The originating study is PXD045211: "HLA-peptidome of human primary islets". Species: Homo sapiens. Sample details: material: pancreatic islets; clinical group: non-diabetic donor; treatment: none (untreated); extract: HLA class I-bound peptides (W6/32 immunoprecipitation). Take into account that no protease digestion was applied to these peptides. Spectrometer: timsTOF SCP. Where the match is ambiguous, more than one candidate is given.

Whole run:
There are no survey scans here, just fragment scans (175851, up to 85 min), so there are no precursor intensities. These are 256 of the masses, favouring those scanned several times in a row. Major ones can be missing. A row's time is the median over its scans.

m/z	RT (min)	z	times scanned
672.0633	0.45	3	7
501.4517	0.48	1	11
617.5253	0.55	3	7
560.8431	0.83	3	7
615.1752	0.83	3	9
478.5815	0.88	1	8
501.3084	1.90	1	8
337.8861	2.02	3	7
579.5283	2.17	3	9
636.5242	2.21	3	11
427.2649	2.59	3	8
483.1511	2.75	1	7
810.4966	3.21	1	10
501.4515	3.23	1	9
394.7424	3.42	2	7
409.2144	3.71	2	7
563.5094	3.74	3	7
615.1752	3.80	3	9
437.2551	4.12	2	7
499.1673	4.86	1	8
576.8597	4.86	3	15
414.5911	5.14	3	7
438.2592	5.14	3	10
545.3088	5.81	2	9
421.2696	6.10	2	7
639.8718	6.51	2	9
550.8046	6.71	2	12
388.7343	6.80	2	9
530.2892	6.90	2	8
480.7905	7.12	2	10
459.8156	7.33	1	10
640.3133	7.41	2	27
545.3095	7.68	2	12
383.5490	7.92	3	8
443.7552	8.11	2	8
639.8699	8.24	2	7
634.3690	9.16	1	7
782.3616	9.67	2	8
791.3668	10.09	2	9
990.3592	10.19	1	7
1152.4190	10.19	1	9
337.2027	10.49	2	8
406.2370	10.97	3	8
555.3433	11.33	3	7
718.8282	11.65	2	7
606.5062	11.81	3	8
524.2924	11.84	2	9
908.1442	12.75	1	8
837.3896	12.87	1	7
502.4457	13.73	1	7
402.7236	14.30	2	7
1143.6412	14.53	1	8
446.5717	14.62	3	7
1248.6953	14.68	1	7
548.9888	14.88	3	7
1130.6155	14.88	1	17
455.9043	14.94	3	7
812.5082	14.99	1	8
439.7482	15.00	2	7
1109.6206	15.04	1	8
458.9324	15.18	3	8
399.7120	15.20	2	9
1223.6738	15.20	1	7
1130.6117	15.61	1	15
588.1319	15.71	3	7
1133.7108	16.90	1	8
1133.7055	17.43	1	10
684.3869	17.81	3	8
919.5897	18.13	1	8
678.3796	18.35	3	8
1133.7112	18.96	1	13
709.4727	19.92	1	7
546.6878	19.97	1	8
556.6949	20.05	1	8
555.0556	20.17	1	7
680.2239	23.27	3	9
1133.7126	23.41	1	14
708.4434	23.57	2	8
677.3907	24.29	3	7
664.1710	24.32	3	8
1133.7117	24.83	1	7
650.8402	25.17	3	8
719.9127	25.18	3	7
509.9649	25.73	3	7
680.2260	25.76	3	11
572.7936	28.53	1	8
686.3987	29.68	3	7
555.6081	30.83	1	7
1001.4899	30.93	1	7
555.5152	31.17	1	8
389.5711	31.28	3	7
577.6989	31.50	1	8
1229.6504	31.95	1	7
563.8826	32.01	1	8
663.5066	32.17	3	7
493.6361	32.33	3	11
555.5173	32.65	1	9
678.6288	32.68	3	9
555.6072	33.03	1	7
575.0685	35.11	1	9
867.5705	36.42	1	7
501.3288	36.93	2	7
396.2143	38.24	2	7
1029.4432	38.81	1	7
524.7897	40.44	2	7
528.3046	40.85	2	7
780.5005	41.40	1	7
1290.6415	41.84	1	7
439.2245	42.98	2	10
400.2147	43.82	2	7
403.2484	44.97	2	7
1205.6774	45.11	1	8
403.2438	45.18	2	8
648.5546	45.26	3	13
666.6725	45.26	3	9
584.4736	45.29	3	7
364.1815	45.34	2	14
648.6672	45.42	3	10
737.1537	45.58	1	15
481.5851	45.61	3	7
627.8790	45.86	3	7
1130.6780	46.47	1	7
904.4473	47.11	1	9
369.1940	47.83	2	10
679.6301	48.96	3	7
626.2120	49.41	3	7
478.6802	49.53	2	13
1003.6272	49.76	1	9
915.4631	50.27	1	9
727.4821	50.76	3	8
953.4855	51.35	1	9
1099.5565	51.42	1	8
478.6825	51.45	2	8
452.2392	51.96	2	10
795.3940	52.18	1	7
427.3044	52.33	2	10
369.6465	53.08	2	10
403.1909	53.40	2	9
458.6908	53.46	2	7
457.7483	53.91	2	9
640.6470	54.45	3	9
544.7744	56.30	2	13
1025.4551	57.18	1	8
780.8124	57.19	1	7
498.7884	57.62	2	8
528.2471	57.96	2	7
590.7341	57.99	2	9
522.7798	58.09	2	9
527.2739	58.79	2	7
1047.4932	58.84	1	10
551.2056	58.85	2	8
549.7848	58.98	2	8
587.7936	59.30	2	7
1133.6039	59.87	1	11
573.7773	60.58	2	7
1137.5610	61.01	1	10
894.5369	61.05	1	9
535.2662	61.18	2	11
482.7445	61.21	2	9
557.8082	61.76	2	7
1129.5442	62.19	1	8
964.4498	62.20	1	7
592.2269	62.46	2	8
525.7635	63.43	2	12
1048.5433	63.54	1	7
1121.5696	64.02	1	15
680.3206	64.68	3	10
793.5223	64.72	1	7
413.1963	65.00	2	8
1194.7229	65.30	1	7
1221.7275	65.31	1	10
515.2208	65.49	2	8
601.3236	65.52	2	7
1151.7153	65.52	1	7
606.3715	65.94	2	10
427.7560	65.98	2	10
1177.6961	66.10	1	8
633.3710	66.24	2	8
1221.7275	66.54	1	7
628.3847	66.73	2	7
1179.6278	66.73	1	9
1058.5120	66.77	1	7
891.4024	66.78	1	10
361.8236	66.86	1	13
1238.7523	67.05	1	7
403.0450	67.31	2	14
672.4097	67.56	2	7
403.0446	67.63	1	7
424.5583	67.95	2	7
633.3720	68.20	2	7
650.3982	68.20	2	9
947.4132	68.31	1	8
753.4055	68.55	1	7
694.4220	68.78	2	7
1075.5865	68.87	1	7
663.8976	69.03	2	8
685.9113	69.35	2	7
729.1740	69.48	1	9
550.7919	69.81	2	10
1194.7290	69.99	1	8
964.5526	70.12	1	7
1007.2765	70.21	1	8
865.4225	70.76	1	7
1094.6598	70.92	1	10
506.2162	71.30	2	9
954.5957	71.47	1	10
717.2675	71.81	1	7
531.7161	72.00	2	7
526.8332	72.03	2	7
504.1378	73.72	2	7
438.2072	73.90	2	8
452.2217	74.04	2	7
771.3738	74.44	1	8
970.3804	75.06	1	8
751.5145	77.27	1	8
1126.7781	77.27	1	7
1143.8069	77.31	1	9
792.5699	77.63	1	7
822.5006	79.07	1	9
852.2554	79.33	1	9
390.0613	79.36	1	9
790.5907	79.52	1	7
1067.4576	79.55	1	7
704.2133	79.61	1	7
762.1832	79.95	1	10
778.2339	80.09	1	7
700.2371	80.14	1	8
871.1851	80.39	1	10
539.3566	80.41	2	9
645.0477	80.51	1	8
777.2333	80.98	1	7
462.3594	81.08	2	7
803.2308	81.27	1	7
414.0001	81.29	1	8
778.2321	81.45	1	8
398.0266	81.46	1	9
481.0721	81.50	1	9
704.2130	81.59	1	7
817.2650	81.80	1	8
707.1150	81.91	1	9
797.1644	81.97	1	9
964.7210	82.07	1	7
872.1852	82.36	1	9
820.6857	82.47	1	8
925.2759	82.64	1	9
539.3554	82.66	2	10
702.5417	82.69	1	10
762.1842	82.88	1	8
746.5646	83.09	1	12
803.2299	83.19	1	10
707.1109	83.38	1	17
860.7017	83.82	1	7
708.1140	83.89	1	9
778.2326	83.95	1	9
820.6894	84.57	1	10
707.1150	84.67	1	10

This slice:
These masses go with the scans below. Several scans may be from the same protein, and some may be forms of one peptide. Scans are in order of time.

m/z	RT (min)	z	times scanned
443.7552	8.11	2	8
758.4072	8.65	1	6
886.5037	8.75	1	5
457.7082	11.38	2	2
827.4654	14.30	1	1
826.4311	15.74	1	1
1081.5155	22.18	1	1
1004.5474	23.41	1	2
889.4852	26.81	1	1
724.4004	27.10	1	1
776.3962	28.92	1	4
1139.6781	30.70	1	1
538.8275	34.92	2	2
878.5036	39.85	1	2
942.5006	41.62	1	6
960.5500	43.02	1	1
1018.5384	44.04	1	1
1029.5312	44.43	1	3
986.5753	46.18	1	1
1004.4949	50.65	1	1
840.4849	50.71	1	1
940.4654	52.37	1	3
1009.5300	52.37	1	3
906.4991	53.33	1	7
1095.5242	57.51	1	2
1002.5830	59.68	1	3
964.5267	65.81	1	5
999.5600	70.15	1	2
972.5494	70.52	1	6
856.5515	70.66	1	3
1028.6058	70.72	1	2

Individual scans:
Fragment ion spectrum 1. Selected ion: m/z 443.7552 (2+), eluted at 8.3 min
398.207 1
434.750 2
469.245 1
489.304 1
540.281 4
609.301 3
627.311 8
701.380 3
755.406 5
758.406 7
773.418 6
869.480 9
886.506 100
Fragment matches:
489.304  y(5)
701.380  y(7)
758.406  y(8)
398.207  b(4)
469.245  b(5)
540.281  b(6)
627.311  b(7)
755.406  b(8)
609.301  b(7)-18
434.750  prec-18^2
886.506  prec
Sequences that fit:
* KGPDAASKL - high, 99%
Protein: 26S proteasome regulatory subunit 4 (PSMC1, P62191)

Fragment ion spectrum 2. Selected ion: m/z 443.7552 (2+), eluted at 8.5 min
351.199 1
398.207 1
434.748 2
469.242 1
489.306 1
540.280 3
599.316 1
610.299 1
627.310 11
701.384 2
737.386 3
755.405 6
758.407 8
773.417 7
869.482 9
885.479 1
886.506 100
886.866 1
The same precursor as scan 1 and at about the same time. Recurring here: scan 1's b(4), b(5), b(6), b(7), b(8), y(5), y(7) and y(8).
Fragment matches:
489.306  y(5)
701.384  y(7)
351.199  y(7)^2
758.407  y(8)
398.207  b(4)
469.242  b(5)
540.280  b(6)
627.310  b(7)
755.405  b(8)
737.386  b(8)-18
599.316  a(7)
434.748  prec-18^2
886.506  prec
Sequences that fit:
* KGPDAASKL - high, 99%
Protein: 26S proteasome regulatory subunit 4 (PSMC1, P62191)

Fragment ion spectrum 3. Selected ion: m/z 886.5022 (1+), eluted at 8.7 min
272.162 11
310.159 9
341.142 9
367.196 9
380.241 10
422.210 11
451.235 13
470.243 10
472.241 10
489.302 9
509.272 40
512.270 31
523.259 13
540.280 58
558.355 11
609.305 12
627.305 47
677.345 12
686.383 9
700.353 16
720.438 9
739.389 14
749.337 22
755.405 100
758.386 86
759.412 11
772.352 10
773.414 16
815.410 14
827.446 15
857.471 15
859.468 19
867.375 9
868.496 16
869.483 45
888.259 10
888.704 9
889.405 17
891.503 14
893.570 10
Same neutral mass as scan 1, at another charge and at about the same time. The peaks in common include scan 1's b(6), b(7), b(8) and y(5).
Fragment matches:
489.302  y(5)
758.386  y(8)
540.280  b(6)
627.305  b(7)
755.405  b(8)
451.235  b(5)-18
523.259  b(6)-17
609.305  b(7)-18
868.496  prec-18
869.483  prec-17
341.142  internal GPDA
Sequences that fit:
* KGPDAASKL - high, 99%
Protein: 26S proteasome regulatory subunit 4 (PSMC1, P62191)

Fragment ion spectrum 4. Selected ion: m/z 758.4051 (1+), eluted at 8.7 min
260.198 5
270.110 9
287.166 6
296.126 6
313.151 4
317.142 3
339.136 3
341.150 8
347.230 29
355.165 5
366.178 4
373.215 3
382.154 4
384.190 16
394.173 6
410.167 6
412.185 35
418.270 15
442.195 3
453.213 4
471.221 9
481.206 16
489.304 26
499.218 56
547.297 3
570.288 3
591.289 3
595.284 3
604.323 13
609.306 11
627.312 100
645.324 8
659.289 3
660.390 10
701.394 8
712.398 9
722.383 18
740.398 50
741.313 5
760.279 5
Compared with scan 3, the neutral mass is about 128.10 Da lighter. Recurring here: that scan's y(5). Shifted by that mass: scan 3's b(6) to 412.185 (b(5) here), b(7) to 499.218 (b(6) here), b(8) to 627.312 (b(7) here).
Fragment matches:
260.198  y(2)
347.230  y(3)
418.270  y(4)
489.304  y(5)
701.394  y(7)
270.110  b(3)
341.150  b(4)
412.185  b(5)
499.218  b(6)
627.312  b(7)
394.173  b(5)-18
481.206  b(6)-18
609.306  b(7)-18
313.151  a(4)
384.190  a(5)
471.221  a(6)
740.398  prec-18
355.165  internal PDAA
442.195  internal PDAAS
570.288  internal PDAASK
Sequences that fit:
* GPDAASKL - high, 99%
Protein: 26S proteasome regulatory subunit 4 (PSMC1, P62191)

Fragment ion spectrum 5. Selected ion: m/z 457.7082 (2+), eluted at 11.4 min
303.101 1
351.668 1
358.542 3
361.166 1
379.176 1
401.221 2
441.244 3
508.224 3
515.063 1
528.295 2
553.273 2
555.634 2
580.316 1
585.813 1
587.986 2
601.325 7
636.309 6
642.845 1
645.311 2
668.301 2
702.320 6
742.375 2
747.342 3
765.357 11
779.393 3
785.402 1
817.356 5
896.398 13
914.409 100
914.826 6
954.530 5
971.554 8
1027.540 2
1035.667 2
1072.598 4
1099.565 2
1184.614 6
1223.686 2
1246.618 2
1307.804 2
Fragment matches:
645.311  y(5)
702.320  y(6)
351.668  y(6)^2
817.356  y(7)
508.224  b(5)
636.309  b(6)
765.357  b(7)
747.342  b(7)-18
914.409  prec
Sequences that fit:
* PDGHTKEM - high, 99%
Protein: Bifunctional glutamate/proline--tRNA ligase (EPRS1, P07814)

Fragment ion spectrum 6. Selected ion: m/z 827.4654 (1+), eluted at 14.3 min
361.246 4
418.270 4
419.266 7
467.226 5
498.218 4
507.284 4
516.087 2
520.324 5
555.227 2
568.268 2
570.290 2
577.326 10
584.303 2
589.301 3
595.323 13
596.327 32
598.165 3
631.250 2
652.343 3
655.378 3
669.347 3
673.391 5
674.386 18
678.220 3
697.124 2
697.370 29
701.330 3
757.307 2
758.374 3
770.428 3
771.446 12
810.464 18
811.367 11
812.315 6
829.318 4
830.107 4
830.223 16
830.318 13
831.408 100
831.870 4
Fragment matches:
361.246  y(3)
418.270  y(4)
673.391  y(7)
467.226  b(6)
595.323  b(7)
655.378  y(7)-18
Sequences that fit:
* GPPGTGKTL - medium, 75%
* GPPGTGKTI - very low, 25%
Protein: 26S proteasome regulatory subunit 4 (PSMC1, P62191) (or a close relative)

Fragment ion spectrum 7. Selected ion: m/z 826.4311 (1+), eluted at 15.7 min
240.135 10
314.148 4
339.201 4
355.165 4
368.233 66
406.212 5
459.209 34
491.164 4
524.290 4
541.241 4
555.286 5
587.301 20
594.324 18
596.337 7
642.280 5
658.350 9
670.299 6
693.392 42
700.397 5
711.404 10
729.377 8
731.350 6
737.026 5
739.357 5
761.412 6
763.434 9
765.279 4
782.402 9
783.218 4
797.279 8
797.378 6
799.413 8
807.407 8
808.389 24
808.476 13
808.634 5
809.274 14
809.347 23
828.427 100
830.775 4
Fragment matches:
459.209  y(4)
587.301  y(5)
658.350  y(6)
729.377  y(7)
240.135  b(3)
368.233  b(4)
594.324  b(6)
693.392  b(7)
Sequences that fit:
* PAAKPEVD - high, 99%
Protein: Large ribosomal subunit protein uL18m (MRPL18, Q9H0U6)

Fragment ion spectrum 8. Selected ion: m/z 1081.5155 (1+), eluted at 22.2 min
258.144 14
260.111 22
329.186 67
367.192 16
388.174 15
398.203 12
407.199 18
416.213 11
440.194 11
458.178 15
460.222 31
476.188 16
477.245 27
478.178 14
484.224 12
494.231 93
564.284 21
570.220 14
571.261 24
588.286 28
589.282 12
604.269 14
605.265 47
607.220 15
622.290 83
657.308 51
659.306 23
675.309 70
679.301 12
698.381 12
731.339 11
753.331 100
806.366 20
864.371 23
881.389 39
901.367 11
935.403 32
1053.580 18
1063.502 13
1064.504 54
Fragment matches:
407.199  y(3)
494.231  y(4)
622.290  y(5)
753.331  y(6)
881.389  y(7)
329.186  b(3)
460.222  b(4)
588.286  b(5)
675.309  b(6)
806.366  b(7)
935.403  b(8)
258.144  y(2)-18
605.265  y(5)-17
864.371  y(7)-17
571.261  b(5)-17
657.308  b(6)-18
1063.502  prec-18
260.111  internal QM
476.188  internal QSME
478.178  internal MQSM
589.282  b(5) 13C
Sequences that fit:
* SLQMQSMEK - high, 99%
Protein: Ankyrin repeat domain-containing protein 54 (ANKRD54, Q6NXT1)

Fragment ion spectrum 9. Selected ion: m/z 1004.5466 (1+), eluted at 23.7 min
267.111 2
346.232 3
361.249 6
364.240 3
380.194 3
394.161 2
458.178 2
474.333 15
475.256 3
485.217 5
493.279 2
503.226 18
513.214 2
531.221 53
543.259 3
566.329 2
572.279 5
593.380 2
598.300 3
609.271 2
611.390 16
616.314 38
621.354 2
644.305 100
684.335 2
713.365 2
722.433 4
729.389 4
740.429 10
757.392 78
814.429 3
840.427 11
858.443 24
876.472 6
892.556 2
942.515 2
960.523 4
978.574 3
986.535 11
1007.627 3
Fragment matches:
361.249  y(3)
474.333  y(4)
611.390  y(5)
740.429  y(6)
394.161  b(3)
531.221  b(4)
644.305  b(5)
757.392  b(6)
858.443  b(7)
593.380  y(5)-18
722.433  y(6)-18
513.214  b(4)-18
840.427  b(7)-18
503.226  a(4)
616.314  a(5)
729.389  a(6)
986.535  prec-18
267.111  internal EH
364.240  internal HLI
380.194  internal EHL
493.279  internal EHLI
543.259  internal YEHL
Sequences that fit:
* TYEHLITK - high, 99%
Protein: Bifunctional glutamate/proline--tRNA ligase (EPRS1, P07814)

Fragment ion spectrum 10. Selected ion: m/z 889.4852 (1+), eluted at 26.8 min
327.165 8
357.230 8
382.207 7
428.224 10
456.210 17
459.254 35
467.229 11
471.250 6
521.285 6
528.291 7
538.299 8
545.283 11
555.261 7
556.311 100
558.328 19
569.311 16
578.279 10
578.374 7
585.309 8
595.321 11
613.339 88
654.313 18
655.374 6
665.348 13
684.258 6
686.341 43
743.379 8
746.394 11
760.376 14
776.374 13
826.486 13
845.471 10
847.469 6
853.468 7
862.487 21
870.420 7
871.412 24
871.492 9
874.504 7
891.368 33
Fragment matches:
459.254  y(5)
556.311  y(6)
613.339  y(7)
776.374  y(8)
528.291  b(5)
585.309  b(6)
686.341  b(7)
743.379  b(8)
538.299  y(6)-18
595.321  y(7)-18
871.492  prec-18
Sequences that fit:
* LYGPPGTGK - high, 99%
Protein: 26S proteasome regulatory subunit 4 (PSMC1, P62191) (or a close relative)

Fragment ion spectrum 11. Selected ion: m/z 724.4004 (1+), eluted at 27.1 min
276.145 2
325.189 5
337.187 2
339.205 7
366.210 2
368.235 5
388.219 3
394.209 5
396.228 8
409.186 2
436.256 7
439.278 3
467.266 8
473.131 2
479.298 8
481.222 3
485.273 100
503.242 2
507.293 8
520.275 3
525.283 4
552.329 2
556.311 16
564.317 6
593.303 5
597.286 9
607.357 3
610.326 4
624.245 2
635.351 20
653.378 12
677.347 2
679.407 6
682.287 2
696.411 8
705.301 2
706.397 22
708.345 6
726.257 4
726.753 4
Fragment matches:
388.219  y(5)
485.273  y(6)
556.311  y(7)
337.187  b(4)
394.209  b(5)
507.293  b(6)
564.317  b(7)
635.351  b(8)
366.210  a(5)
479.298  a(6)
607.357  a(8)
706.397  prec-18
325.189  internal PGLG
339.205  internal APGL
396.228  internal PGLGA
436.256  internal PAPGL
Sequences that fit:
* APAPGLGAA - fairly high, 90%
* APAPGQAL - very low, 5%
Protein: Beta-1,3-N-acetylglucosaminyltransferase lunatic fringe (LFNG, Q8NES3)

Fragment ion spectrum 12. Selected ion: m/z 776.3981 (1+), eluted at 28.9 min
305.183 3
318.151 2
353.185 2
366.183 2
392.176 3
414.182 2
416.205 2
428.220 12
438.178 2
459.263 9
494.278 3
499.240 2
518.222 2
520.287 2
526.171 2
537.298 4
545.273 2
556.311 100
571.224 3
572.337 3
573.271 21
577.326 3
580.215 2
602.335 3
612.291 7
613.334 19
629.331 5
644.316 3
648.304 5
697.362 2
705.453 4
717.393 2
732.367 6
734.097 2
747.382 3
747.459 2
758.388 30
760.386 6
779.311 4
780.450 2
Against scan 10, this peptide measures about 113.09 Da lighter. The peaks in common include that scan's y(5), y(6) and y(7).
Fragment matches:
305.183  y(3)
459.263  y(5)
556.311  y(6)
613.334  y(7)
318.151  b(3)
573.271  b(6)
612.291  b(7)-18
545.273  a(6)
758.388  prec-18
353.185  internal PPGT
Sequences that fit:
* YGPPGTGK - high, 99%
Protein: 26S proteasome regulatory subunit 4 (PSMC1, P62191) (or a close relative)

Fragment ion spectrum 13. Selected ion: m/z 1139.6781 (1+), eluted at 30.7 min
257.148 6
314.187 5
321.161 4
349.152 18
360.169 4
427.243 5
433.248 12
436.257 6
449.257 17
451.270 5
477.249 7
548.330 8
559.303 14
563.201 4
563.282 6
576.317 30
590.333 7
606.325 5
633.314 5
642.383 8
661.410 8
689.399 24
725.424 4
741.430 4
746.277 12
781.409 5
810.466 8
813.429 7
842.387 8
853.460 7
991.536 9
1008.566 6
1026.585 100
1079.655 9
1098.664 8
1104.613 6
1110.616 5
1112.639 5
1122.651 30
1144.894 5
Fragment matches:
451.270  y(3)
314.187  b(3)
477.249  b(4)
576.317  b(5)
689.399  b(6)
1008.566  b(8)
991.536  b(8)-17
449.257  a(4)
548.330  a(5)
661.410  a(6)
1122.651  prec-17
349.152  internal QGY
433.248  internal GYVI
Sequences that fit:
* KQGYVIYRI - high, 99%
Protein: Large ribosomal subunit protein eL15 (RPL15, P61313)

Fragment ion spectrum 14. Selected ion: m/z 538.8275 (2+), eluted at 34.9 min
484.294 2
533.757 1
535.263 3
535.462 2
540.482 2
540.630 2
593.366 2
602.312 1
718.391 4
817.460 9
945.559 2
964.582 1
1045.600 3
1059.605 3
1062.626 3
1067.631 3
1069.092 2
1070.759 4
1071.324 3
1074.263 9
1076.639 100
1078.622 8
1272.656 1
Fragment matches:
593.366  y(5)
484.294  b(4)
718.391  b(6)
817.460  b(7)
945.559  b(8)
1076.639  prec
Sequences that fit:
* RVIDYAVKI - fairly high, 90%
Protein: Electron transfer flavoprotein subunit beta (ETFB, P38117)

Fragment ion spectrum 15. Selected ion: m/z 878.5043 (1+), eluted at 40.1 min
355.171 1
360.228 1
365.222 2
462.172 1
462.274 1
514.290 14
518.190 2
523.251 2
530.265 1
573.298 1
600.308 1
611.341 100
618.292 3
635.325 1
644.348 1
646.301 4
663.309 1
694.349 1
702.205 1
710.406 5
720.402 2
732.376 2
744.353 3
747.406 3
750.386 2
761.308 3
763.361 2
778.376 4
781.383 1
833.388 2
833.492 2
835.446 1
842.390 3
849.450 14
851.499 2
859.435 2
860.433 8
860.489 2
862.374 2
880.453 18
Fragment matches:
514.290  y(5)
611.341  y(6)
710.406  y(7)
365.222  b(4)
462.274  b(5)
747.406  b(8)
860.489  prec-18
Sequences that fit:
* APVPPPTSL - high, 98%
Protein: Alpha-mannosidase 2C1 (MAN2C1, Q9NTJ4)

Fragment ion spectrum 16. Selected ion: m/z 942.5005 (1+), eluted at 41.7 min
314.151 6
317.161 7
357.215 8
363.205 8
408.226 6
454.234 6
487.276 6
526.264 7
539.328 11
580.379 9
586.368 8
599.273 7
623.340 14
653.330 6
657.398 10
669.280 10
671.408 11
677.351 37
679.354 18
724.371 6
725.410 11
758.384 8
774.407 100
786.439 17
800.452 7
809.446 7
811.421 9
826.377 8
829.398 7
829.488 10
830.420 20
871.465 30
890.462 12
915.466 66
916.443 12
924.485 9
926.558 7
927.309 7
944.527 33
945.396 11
Fragment matches:
677.351  y(6)
774.407  y(7)
871.465  y(8)
363.205  b(4)
724.371  b(7)
811.421  b(8)
924.485  prec-18
653.330  internal PPPPYT
Sequences that fit:
* APPPPYTSL - high, 99%
Protein: Transmembrane gamma-carboxyglutamic acid protein 2 (PRRG2, O14669)

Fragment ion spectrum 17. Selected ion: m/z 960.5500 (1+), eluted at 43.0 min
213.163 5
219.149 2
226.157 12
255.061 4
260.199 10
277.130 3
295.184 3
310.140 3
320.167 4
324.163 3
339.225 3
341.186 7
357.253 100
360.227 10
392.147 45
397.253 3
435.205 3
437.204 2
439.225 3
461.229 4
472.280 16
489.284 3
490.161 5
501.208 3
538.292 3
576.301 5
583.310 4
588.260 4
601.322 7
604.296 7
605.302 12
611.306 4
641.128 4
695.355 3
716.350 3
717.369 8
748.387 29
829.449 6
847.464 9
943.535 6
Fragment matches:
260.199  y(2)
357.253  y(3)
472.280  y(4)
601.322  y(5)
748.387  y(6)
847.464  y(7)
213.163  b(2)
360.227  b(3)
489.284  b(4)
604.296  b(5)
829.449  b(7)
583.310  y(5)-18
576.301  a(5)
943.535  prec-17
226.157  internal PK
341.186  internal DPK
392.147  internal FED
Sequences that fit:
* IVFEDPKI - high, 99%
Protein: Bifunctional glutamate/proline--tRNA ligase (EPRS1, P07814)

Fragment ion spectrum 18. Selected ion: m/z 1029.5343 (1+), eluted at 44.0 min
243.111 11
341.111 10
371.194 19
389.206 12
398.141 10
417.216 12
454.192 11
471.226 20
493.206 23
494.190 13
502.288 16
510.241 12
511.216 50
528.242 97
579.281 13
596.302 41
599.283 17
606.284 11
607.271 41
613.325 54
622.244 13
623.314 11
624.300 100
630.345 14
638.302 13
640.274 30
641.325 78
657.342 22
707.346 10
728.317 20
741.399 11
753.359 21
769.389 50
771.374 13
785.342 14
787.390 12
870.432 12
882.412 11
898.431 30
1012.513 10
Fragment matches:
389.206  y(3)
502.288  y(4)
630.345  y(5)
528.242  b(5)
641.325  b(6)
769.389  b(7)
898.431  b(8)
371.194  y(3)-18
613.325  y(5)-17
510.241  b(5)-18
511.216  b(5)-17
623.314  b(6)-18
624.300  b(6)-17
741.399  a(7)
870.432  a(8)
1012.513  prec-17
243.111  internal NQ
471.226  internal LDNQ
Sequences that fit:
* GLDNQIQEI - high, 99%
Protein: 26S proteasome regulatory subunit 4 (PSMC1, P62191)

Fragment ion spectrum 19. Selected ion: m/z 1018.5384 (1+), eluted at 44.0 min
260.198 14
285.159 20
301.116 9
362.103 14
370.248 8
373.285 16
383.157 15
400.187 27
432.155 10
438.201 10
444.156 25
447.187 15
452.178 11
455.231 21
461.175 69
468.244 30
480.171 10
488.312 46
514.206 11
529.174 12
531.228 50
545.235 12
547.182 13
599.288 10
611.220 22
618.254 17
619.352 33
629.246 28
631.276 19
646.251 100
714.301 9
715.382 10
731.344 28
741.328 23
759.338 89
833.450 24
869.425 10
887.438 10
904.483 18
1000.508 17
Fragment matches:
260.198  y(2)
373.285  y(3)
488.312  y(4)
619.352  y(5)
400.187  b(4)
531.228  b(5)
646.251  b(6)
759.338  b(7)
887.438  b(8)
715.382  y(6)-18
383.157  b(4)-17
514.206  b(5)-17
741.328  b(7)-18
869.425  b(8)-18
618.254  a(6)
731.344  a(7)
1000.508  prec-18
Sequences that fit:
* LDGNMDIKL - low, 45%
* GQVDMDIKL - low, 45%

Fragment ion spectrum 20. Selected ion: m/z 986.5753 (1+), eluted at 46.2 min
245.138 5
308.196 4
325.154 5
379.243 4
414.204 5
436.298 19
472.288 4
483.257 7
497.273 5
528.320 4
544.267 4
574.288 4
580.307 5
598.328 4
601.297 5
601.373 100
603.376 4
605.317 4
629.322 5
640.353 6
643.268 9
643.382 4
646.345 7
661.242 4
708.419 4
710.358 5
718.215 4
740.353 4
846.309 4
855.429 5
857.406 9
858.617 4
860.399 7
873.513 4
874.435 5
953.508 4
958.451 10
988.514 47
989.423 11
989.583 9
Fragment matches:
601.373  y(5)
483.257  b(5)
580.307  b(6)
308.196  internal IPP
436.298  internal PPLK
Sequences that fit:
* SANIPPLKF - fairly high, 90%
Protein: Clustered mitochondria protein homolog (CLUH, O75153)

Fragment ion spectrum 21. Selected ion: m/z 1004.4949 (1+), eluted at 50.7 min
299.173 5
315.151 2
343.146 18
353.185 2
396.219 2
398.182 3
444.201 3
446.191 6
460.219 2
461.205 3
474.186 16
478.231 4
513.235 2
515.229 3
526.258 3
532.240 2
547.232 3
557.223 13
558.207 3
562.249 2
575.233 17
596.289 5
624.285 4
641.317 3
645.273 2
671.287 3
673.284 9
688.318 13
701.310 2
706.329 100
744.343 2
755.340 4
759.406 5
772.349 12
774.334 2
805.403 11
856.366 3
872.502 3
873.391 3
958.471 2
Fragment matches:
478.231  y(4)
706.329  y(6)
805.403  y(7)
299.173  b(3)
396.219  b(4)
641.317  b(6)
772.349  b(7)
873.391  b(8)
460.219  y(4)-18
461.205  y(4)-17
688.318  y(6)-18
624.285  b(6)-17
755.340  b(7)-17
856.366  b(8)-17
343.146  internal PMN
474.186  internal PMNM
575.233  internal PMNMT
Sequences that fit:
* AQVPMNMTI - high, 99%
Protein: Sideroflexin-1 (SFXN1, Q9H9B4) (or a close relative)

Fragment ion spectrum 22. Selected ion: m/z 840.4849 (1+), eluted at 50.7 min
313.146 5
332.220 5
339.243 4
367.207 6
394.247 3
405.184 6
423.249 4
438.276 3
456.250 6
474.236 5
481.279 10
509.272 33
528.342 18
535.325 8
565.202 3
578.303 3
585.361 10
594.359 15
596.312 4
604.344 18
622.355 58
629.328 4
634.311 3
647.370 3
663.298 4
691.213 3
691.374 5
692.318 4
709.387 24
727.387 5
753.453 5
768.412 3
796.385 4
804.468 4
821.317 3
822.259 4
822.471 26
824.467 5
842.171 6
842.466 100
Fragment matches:
332.220  y(3)
528.342  y(5)
585.361  y(6)
753.453  y(8)
313.146  b(4)
509.272  b(6)
622.355  b(7)
709.387  b(8)
604.344  b(7)-18
691.374  b(8)-18
481.279  a(6)
594.359  a(7)
822.471  prec-18
535.325  internal PAGPVL
Sequences that fit:
* SPAGPVLSI - high, 99%
Protein: Polyadenylate-binding protein 4 (PABPC4, Q13310)

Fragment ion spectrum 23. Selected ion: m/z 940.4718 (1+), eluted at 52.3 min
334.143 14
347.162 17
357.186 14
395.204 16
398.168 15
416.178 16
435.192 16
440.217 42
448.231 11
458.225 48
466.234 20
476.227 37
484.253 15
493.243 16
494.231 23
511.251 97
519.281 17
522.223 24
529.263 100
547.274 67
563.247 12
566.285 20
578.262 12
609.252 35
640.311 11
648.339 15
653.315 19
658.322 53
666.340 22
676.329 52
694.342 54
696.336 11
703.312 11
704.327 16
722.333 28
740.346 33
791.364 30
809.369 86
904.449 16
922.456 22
Fragment matches:
566.285  y(5)
653.315  y(6)
740.346  y(7)
547.274  b(6)
694.342  b(7)
809.369  b(8)
722.333  y(7)-18
458.225  b(5)-18
529.263  b(6)-18
676.329  b(7)-18
791.364  b(8)-18
519.281  a(6)
666.340  a(7)
922.456  prec-18
334.143  internal AFD
347.162  internal SSTA
435.192  internal TAFD
Sequences that fit:
* SISSTAFDI - high, 99%
Protein: Clustered mitochondria protein homolog (CLUH, O75153)

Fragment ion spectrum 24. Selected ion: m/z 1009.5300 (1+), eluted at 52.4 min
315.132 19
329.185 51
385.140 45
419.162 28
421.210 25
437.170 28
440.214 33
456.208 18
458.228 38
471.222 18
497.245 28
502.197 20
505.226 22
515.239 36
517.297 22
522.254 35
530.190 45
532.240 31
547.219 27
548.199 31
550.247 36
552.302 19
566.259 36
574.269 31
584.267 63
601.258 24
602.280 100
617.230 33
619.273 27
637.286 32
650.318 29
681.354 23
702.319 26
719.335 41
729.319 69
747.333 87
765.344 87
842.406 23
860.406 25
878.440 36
Fragment matches:
552.302  y(5)
681.354  y(6)
329.185  b(3)
458.228  b(4)
515.239  b(5)
602.280  b(6)
765.344  b(7)
878.440  b(8)
440.214  b(4)-18
497.245  b(5)-18
584.267  b(6)-18
747.333  b(7)-18
860.406  b(8)-18
315.132  internal QEG
421.210  internal GSYL
437.170  internal EGSY
Sequences that fit:
* SLQEGSYLL - high, 99%
Protein: Little elongation complex subunit 2 (ICE2, Q659A1)

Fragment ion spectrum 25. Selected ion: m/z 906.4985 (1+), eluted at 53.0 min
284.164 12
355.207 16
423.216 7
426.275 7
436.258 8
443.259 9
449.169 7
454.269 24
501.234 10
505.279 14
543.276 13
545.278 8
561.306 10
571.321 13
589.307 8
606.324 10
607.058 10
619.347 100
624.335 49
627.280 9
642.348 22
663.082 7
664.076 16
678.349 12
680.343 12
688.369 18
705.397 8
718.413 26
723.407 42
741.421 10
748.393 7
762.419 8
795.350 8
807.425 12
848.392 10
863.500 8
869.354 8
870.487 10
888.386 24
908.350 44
Fragment matches:
423.216  y(4)
619.347  y(6)
718.413  y(7)
571.321  b(6)
642.348  b(7)
741.421  b(8)
624.335  b(7)-18
723.407  b(8)-18
284.164  internal SVP
454.269  internal PVSAV
Sequences that fit:
* TSVPVSAVF - fairly high, 95%
Protein: Little elongation complex subunit 2 (ICE2, Q659A1)

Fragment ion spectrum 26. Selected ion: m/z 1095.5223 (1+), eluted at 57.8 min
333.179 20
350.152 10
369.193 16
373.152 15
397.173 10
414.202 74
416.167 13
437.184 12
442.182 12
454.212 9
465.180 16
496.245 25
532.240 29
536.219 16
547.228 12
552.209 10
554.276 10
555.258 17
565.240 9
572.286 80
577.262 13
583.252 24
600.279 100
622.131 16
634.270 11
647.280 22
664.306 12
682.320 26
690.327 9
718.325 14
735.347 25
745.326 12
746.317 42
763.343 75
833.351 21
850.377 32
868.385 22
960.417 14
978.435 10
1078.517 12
Fragment matches:
333.179  y(3)
496.245  y(4)
682.320  y(5)
868.385  y(7)
414.202  b(4)
600.279  b(5)
763.343  b(6)
850.377  b(7)
978.435  b(8)
664.306  y(5)-18
397.173  b(4)-17
583.252  b(5)-17
745.326  b(6)-18
746.317  b(6)-17
833.351  b(7)-17
960.417  b(8)-18
572.286  a(5)
735.347  a(6)
350.152  internal WY
373.152  internal ADW
437.184  internal WYS
465.180  internal DWY
536.219  internal ADWY
552.209  internal DWYS
565.240  internal WYSQ
Sequences that fit:
* NLADWYSQV - high, 99%
Protein: Bifunctional glutamate/proline--tRNA ligase (EPRS1, P07814)

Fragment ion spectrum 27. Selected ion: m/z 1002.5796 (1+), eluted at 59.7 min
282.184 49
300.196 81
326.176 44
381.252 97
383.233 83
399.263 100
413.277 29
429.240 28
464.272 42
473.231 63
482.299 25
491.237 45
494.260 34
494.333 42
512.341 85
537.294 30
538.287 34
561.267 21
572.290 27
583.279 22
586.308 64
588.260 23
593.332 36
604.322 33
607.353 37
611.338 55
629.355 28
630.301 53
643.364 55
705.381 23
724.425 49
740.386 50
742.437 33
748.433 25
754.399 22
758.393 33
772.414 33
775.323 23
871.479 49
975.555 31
Fragment matches:
491.237  y(4)
604.322  y(5)
300.196  b(3)
399.263  b(4)
512.341  b(5)
742.437  b(7)
871.479  b(8)
473.231  y(4)-18
586.308  y(5)-18
772.414  y(7)-18
381.252  b(4)-18
494.333  b(5)-18
724.425  b(7)-18
413.277  internal LSVI
Sequences that fit:
* VLSVITEEL - high, 99%
Protein: tRNA (guanine(26)-N(2))-dimethyltransferase (TRMT1, Q9NXH9)

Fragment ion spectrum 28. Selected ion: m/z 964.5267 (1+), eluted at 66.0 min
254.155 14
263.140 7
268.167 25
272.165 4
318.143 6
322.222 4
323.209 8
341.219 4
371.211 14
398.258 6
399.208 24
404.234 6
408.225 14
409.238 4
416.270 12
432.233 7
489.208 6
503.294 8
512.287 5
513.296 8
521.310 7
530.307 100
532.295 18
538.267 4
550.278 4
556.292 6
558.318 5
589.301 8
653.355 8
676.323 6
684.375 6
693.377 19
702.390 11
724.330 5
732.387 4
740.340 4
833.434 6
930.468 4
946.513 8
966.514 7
Fragment matches:
263.140  y(2)
530.307  y(5)
693.377  y(6)
272.165  b(3)
532.295  b(5)
589.301  b(6)
702.390  b(7)
833.434  b(8)
684.375  b(7)-18
946.513  prec-18
268.167  internal PGL
399.208  internal PGLM
Sequences that fit:
* GTIYPGLMI - high, 99%
Protein: Dolichyl-diphosphooligosaccharide--protein glycosyltransferase subunit STT3A (STT3A, P46977)

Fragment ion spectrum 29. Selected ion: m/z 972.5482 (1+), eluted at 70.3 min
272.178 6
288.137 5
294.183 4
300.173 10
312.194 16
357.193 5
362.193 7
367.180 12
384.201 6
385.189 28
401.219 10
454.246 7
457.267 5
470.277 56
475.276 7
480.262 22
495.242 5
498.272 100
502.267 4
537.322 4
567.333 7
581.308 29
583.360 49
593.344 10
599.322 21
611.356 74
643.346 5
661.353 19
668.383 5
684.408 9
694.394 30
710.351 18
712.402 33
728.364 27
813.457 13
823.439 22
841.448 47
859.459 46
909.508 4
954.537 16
Fragment matches:
362.193  y(3)
475.276  y(4)
661.353  y(5)
859.459  y(7)
312.194  b(3)
498.272  b(4)
611.356  b(5)
712.402  b(6)
841.448  b(7)
457.267  y(4)-18
643.346  y(5)-18
480.262  b(4)-18
593.344  b(5)-18
694.394  b(6)-18
823.439  b(7)-18
470.277  a(4)
583.360  a(5)
684.408  a(6)
813.457  a(7)
954.537  prec-18
272.178  internal WL-28
288.137  internal TW
300.173  internal WL
367.180  internal PTW-18
385.189  internal PTW
401.219  internal TWL
502.267  internal TWLT
599.322  internal PTWLT
728.364  internal PTWLTE
Sequences that fit:
* IPTWLTEL - high, 99%
Protein: E3 ubiquitin-protein ligase TRIP12 (TRIP12, Q14669)

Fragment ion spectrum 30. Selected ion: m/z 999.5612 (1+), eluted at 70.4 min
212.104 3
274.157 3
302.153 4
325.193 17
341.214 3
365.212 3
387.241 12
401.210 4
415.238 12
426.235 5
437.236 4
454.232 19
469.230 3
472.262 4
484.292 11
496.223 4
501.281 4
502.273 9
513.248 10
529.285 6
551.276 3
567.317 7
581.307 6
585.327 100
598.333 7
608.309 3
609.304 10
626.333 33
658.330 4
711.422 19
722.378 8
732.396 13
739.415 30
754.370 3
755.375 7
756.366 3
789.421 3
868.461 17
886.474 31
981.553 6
Fragment matches:
585.327  y(5)
732.396  y(6)
789.421  y(7)
886.474  y(8)
415.238  b(4)
626.333  b(6)
739.415  b(7)
868.461  b(8)
567.317  y(5)-18
609.304  b(6)-17
387.241  a(4)
598.333  a(6)
711.422  a(7)
981.553  prec-18
212.104  internal PN
302.153  internal PGF
325.193  internal PNI
454.232  internal PNIE
472.262  internal FPNI
513.248  internal PGFPN
Sequences that fit:
* LPGFPNIEL - high, 99%
Protein: E3 ubiquitin-protein ligase TRIP12 (TRIP12, Q14669)

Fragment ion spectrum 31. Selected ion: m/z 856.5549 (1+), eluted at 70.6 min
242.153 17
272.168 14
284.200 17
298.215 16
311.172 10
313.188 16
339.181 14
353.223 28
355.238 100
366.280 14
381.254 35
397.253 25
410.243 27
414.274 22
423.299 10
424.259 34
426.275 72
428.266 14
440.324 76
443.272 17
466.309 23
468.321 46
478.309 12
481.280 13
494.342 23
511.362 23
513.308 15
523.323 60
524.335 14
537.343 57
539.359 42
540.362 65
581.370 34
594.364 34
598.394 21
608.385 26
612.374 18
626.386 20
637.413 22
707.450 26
Fragment matches:
242.153  b(3)
355.238  b(4)
426.275  b(5)
539.359  b(6)
626.386  b(7)
608.385  b(7)-18
707.450  b(8)-18
511.362  a(6)
598.394  a(7)
272.168  internal ALS
284.200  internal VAL
298.215  internal LAL
Sequences that fit:
* AVALALSVL - low, 45%
* ALLGLASVI - low, 40%
* LGALLASLV - very low, 5%

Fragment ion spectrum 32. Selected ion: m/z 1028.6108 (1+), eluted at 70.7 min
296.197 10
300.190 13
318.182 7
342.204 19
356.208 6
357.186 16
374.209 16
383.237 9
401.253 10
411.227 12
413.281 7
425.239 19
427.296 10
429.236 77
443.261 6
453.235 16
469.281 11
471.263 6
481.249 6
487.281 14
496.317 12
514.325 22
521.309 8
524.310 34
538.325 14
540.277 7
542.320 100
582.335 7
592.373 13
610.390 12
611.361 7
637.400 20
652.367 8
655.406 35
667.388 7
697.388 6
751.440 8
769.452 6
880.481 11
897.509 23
Fragment matches:
374.209  y(3)
487.281  y(4)
300.190  b(3)
429.236  b(4)
542.320  b(5)
655.406  b(6)
769.452  b(7)
897.509  b(8)
469.281  y(4)-18
411.227  b(4)-18
524.310  b(5)-18
637.400  b(6)-18
751.440  b(7)-18
880.481  b(8)-17
514.325  a(5)
342.204  internal LVE
Sequences that fit:
* SLVELLNQI - high, 99%
Protein: Clustered mitochondria protein homolog (CLUH, O75153)

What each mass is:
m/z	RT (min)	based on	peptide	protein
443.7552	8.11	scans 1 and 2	KGPDAASKL	PSMC1
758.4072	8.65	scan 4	GPDAASKL	PSMC1
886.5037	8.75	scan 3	KGPDAASKL	PSMC1
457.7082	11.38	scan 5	PDGHTKEM	EPRS1
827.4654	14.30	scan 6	GPPGTGKTL (I or L uncertain)	PSMC1 (or a close relative)
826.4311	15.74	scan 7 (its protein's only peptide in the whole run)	PAAKPEVD	MRPL18 (rests on one peptide)
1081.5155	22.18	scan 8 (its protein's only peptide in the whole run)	SLQMQSMEK	ANKRD54 (rests on one peptide)
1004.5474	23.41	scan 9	TYEHLITK	EPRS1
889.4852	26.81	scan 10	LYGPPGTGK	PSMC1 (or a close relative)
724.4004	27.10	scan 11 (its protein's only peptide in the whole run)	APAPGLGAA	LFNG (rests on one peptide)
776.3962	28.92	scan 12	YGPPGTGK	PSMC1 (or a close relative)
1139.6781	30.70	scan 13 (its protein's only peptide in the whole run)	KQGYVIYRI	RPL15 (rests on one peptide)
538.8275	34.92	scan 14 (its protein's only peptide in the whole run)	RVIDYAVKI	ETFB (rests on one peptide)
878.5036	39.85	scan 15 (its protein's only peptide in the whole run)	APVPPPTSL	MAN2C1 (rests on one peptide)
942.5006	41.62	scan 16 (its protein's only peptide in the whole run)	APPPPYTSL	PRRG2 (rests on one peptide)
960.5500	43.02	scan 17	IVFEDPKI	EPRS1
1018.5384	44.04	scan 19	LDGNMDIKL (only a guess)	-
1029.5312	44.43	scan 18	GLDNQIQEI	PSMC1
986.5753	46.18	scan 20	SANIPPLKF	CLUH
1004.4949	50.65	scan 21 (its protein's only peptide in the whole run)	AQVPMNMTI	SFXN1 (or a close relative) (rests on one peptide)
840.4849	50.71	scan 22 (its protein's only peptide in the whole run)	SPAGPVLSI	PABPC4 (rests on one peptide)
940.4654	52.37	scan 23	SISSTAFDI	CLUH
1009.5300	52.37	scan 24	SLQEGSYLL	ICE2
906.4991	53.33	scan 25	TSVPVSAVF	ICE2
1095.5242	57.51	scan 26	NLADWYSQV	EPRS1
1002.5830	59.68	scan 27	VLSVITEEL	TRMT1
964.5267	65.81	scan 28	GTIYPGLMI	STT3A
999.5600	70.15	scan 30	LPGFPNIEL	TRIP12
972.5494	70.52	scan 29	IPTWLTEL	TRIP12
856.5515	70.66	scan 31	AVALALSVL (only a guess)	-
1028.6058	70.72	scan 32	SLVELLNQI	CLUH

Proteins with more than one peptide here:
- Scans 1, 2, 3, 4, 6, 10, 12 and 18: 6 peptides of 26S proteasome regulatory subunit 4 (PSMC1, P62191). These scans cover residues 41-49, 189-197 and 224-234 of its 440 residues. 3 of the peptides could also come from a close relative.
- Scans 5, 9, 17 and 26: 4 peptides of Bifunctional glutamate/proline--tRNA ligase (EPRS1, P07814). These scans cover residues 625-632, 703-710, 1023-1031 and 1254-1261 of its 1512 residues.
- Scans 20, 23 and 32: 3 peptides of Clustered mitochondria protein homolog (CLUH, O75153). These scans cover residues 281-289, 707-715 and 1217-1225 of its 1309 residues.
- Scans 24 and 25: 2 peptides of Little elongation complex subunit 2 (ICE2, Q659A1). These scans cover residues 355-363 and 854-862 of its 982 residues.
- Scans 29 and 30: 2 peptides of E3 ubiquitin-protein ligase TRIP12 (TRIP12, Q14669). These scans cover residues 1527-1534 and 1796-1804 of its 1992 residues.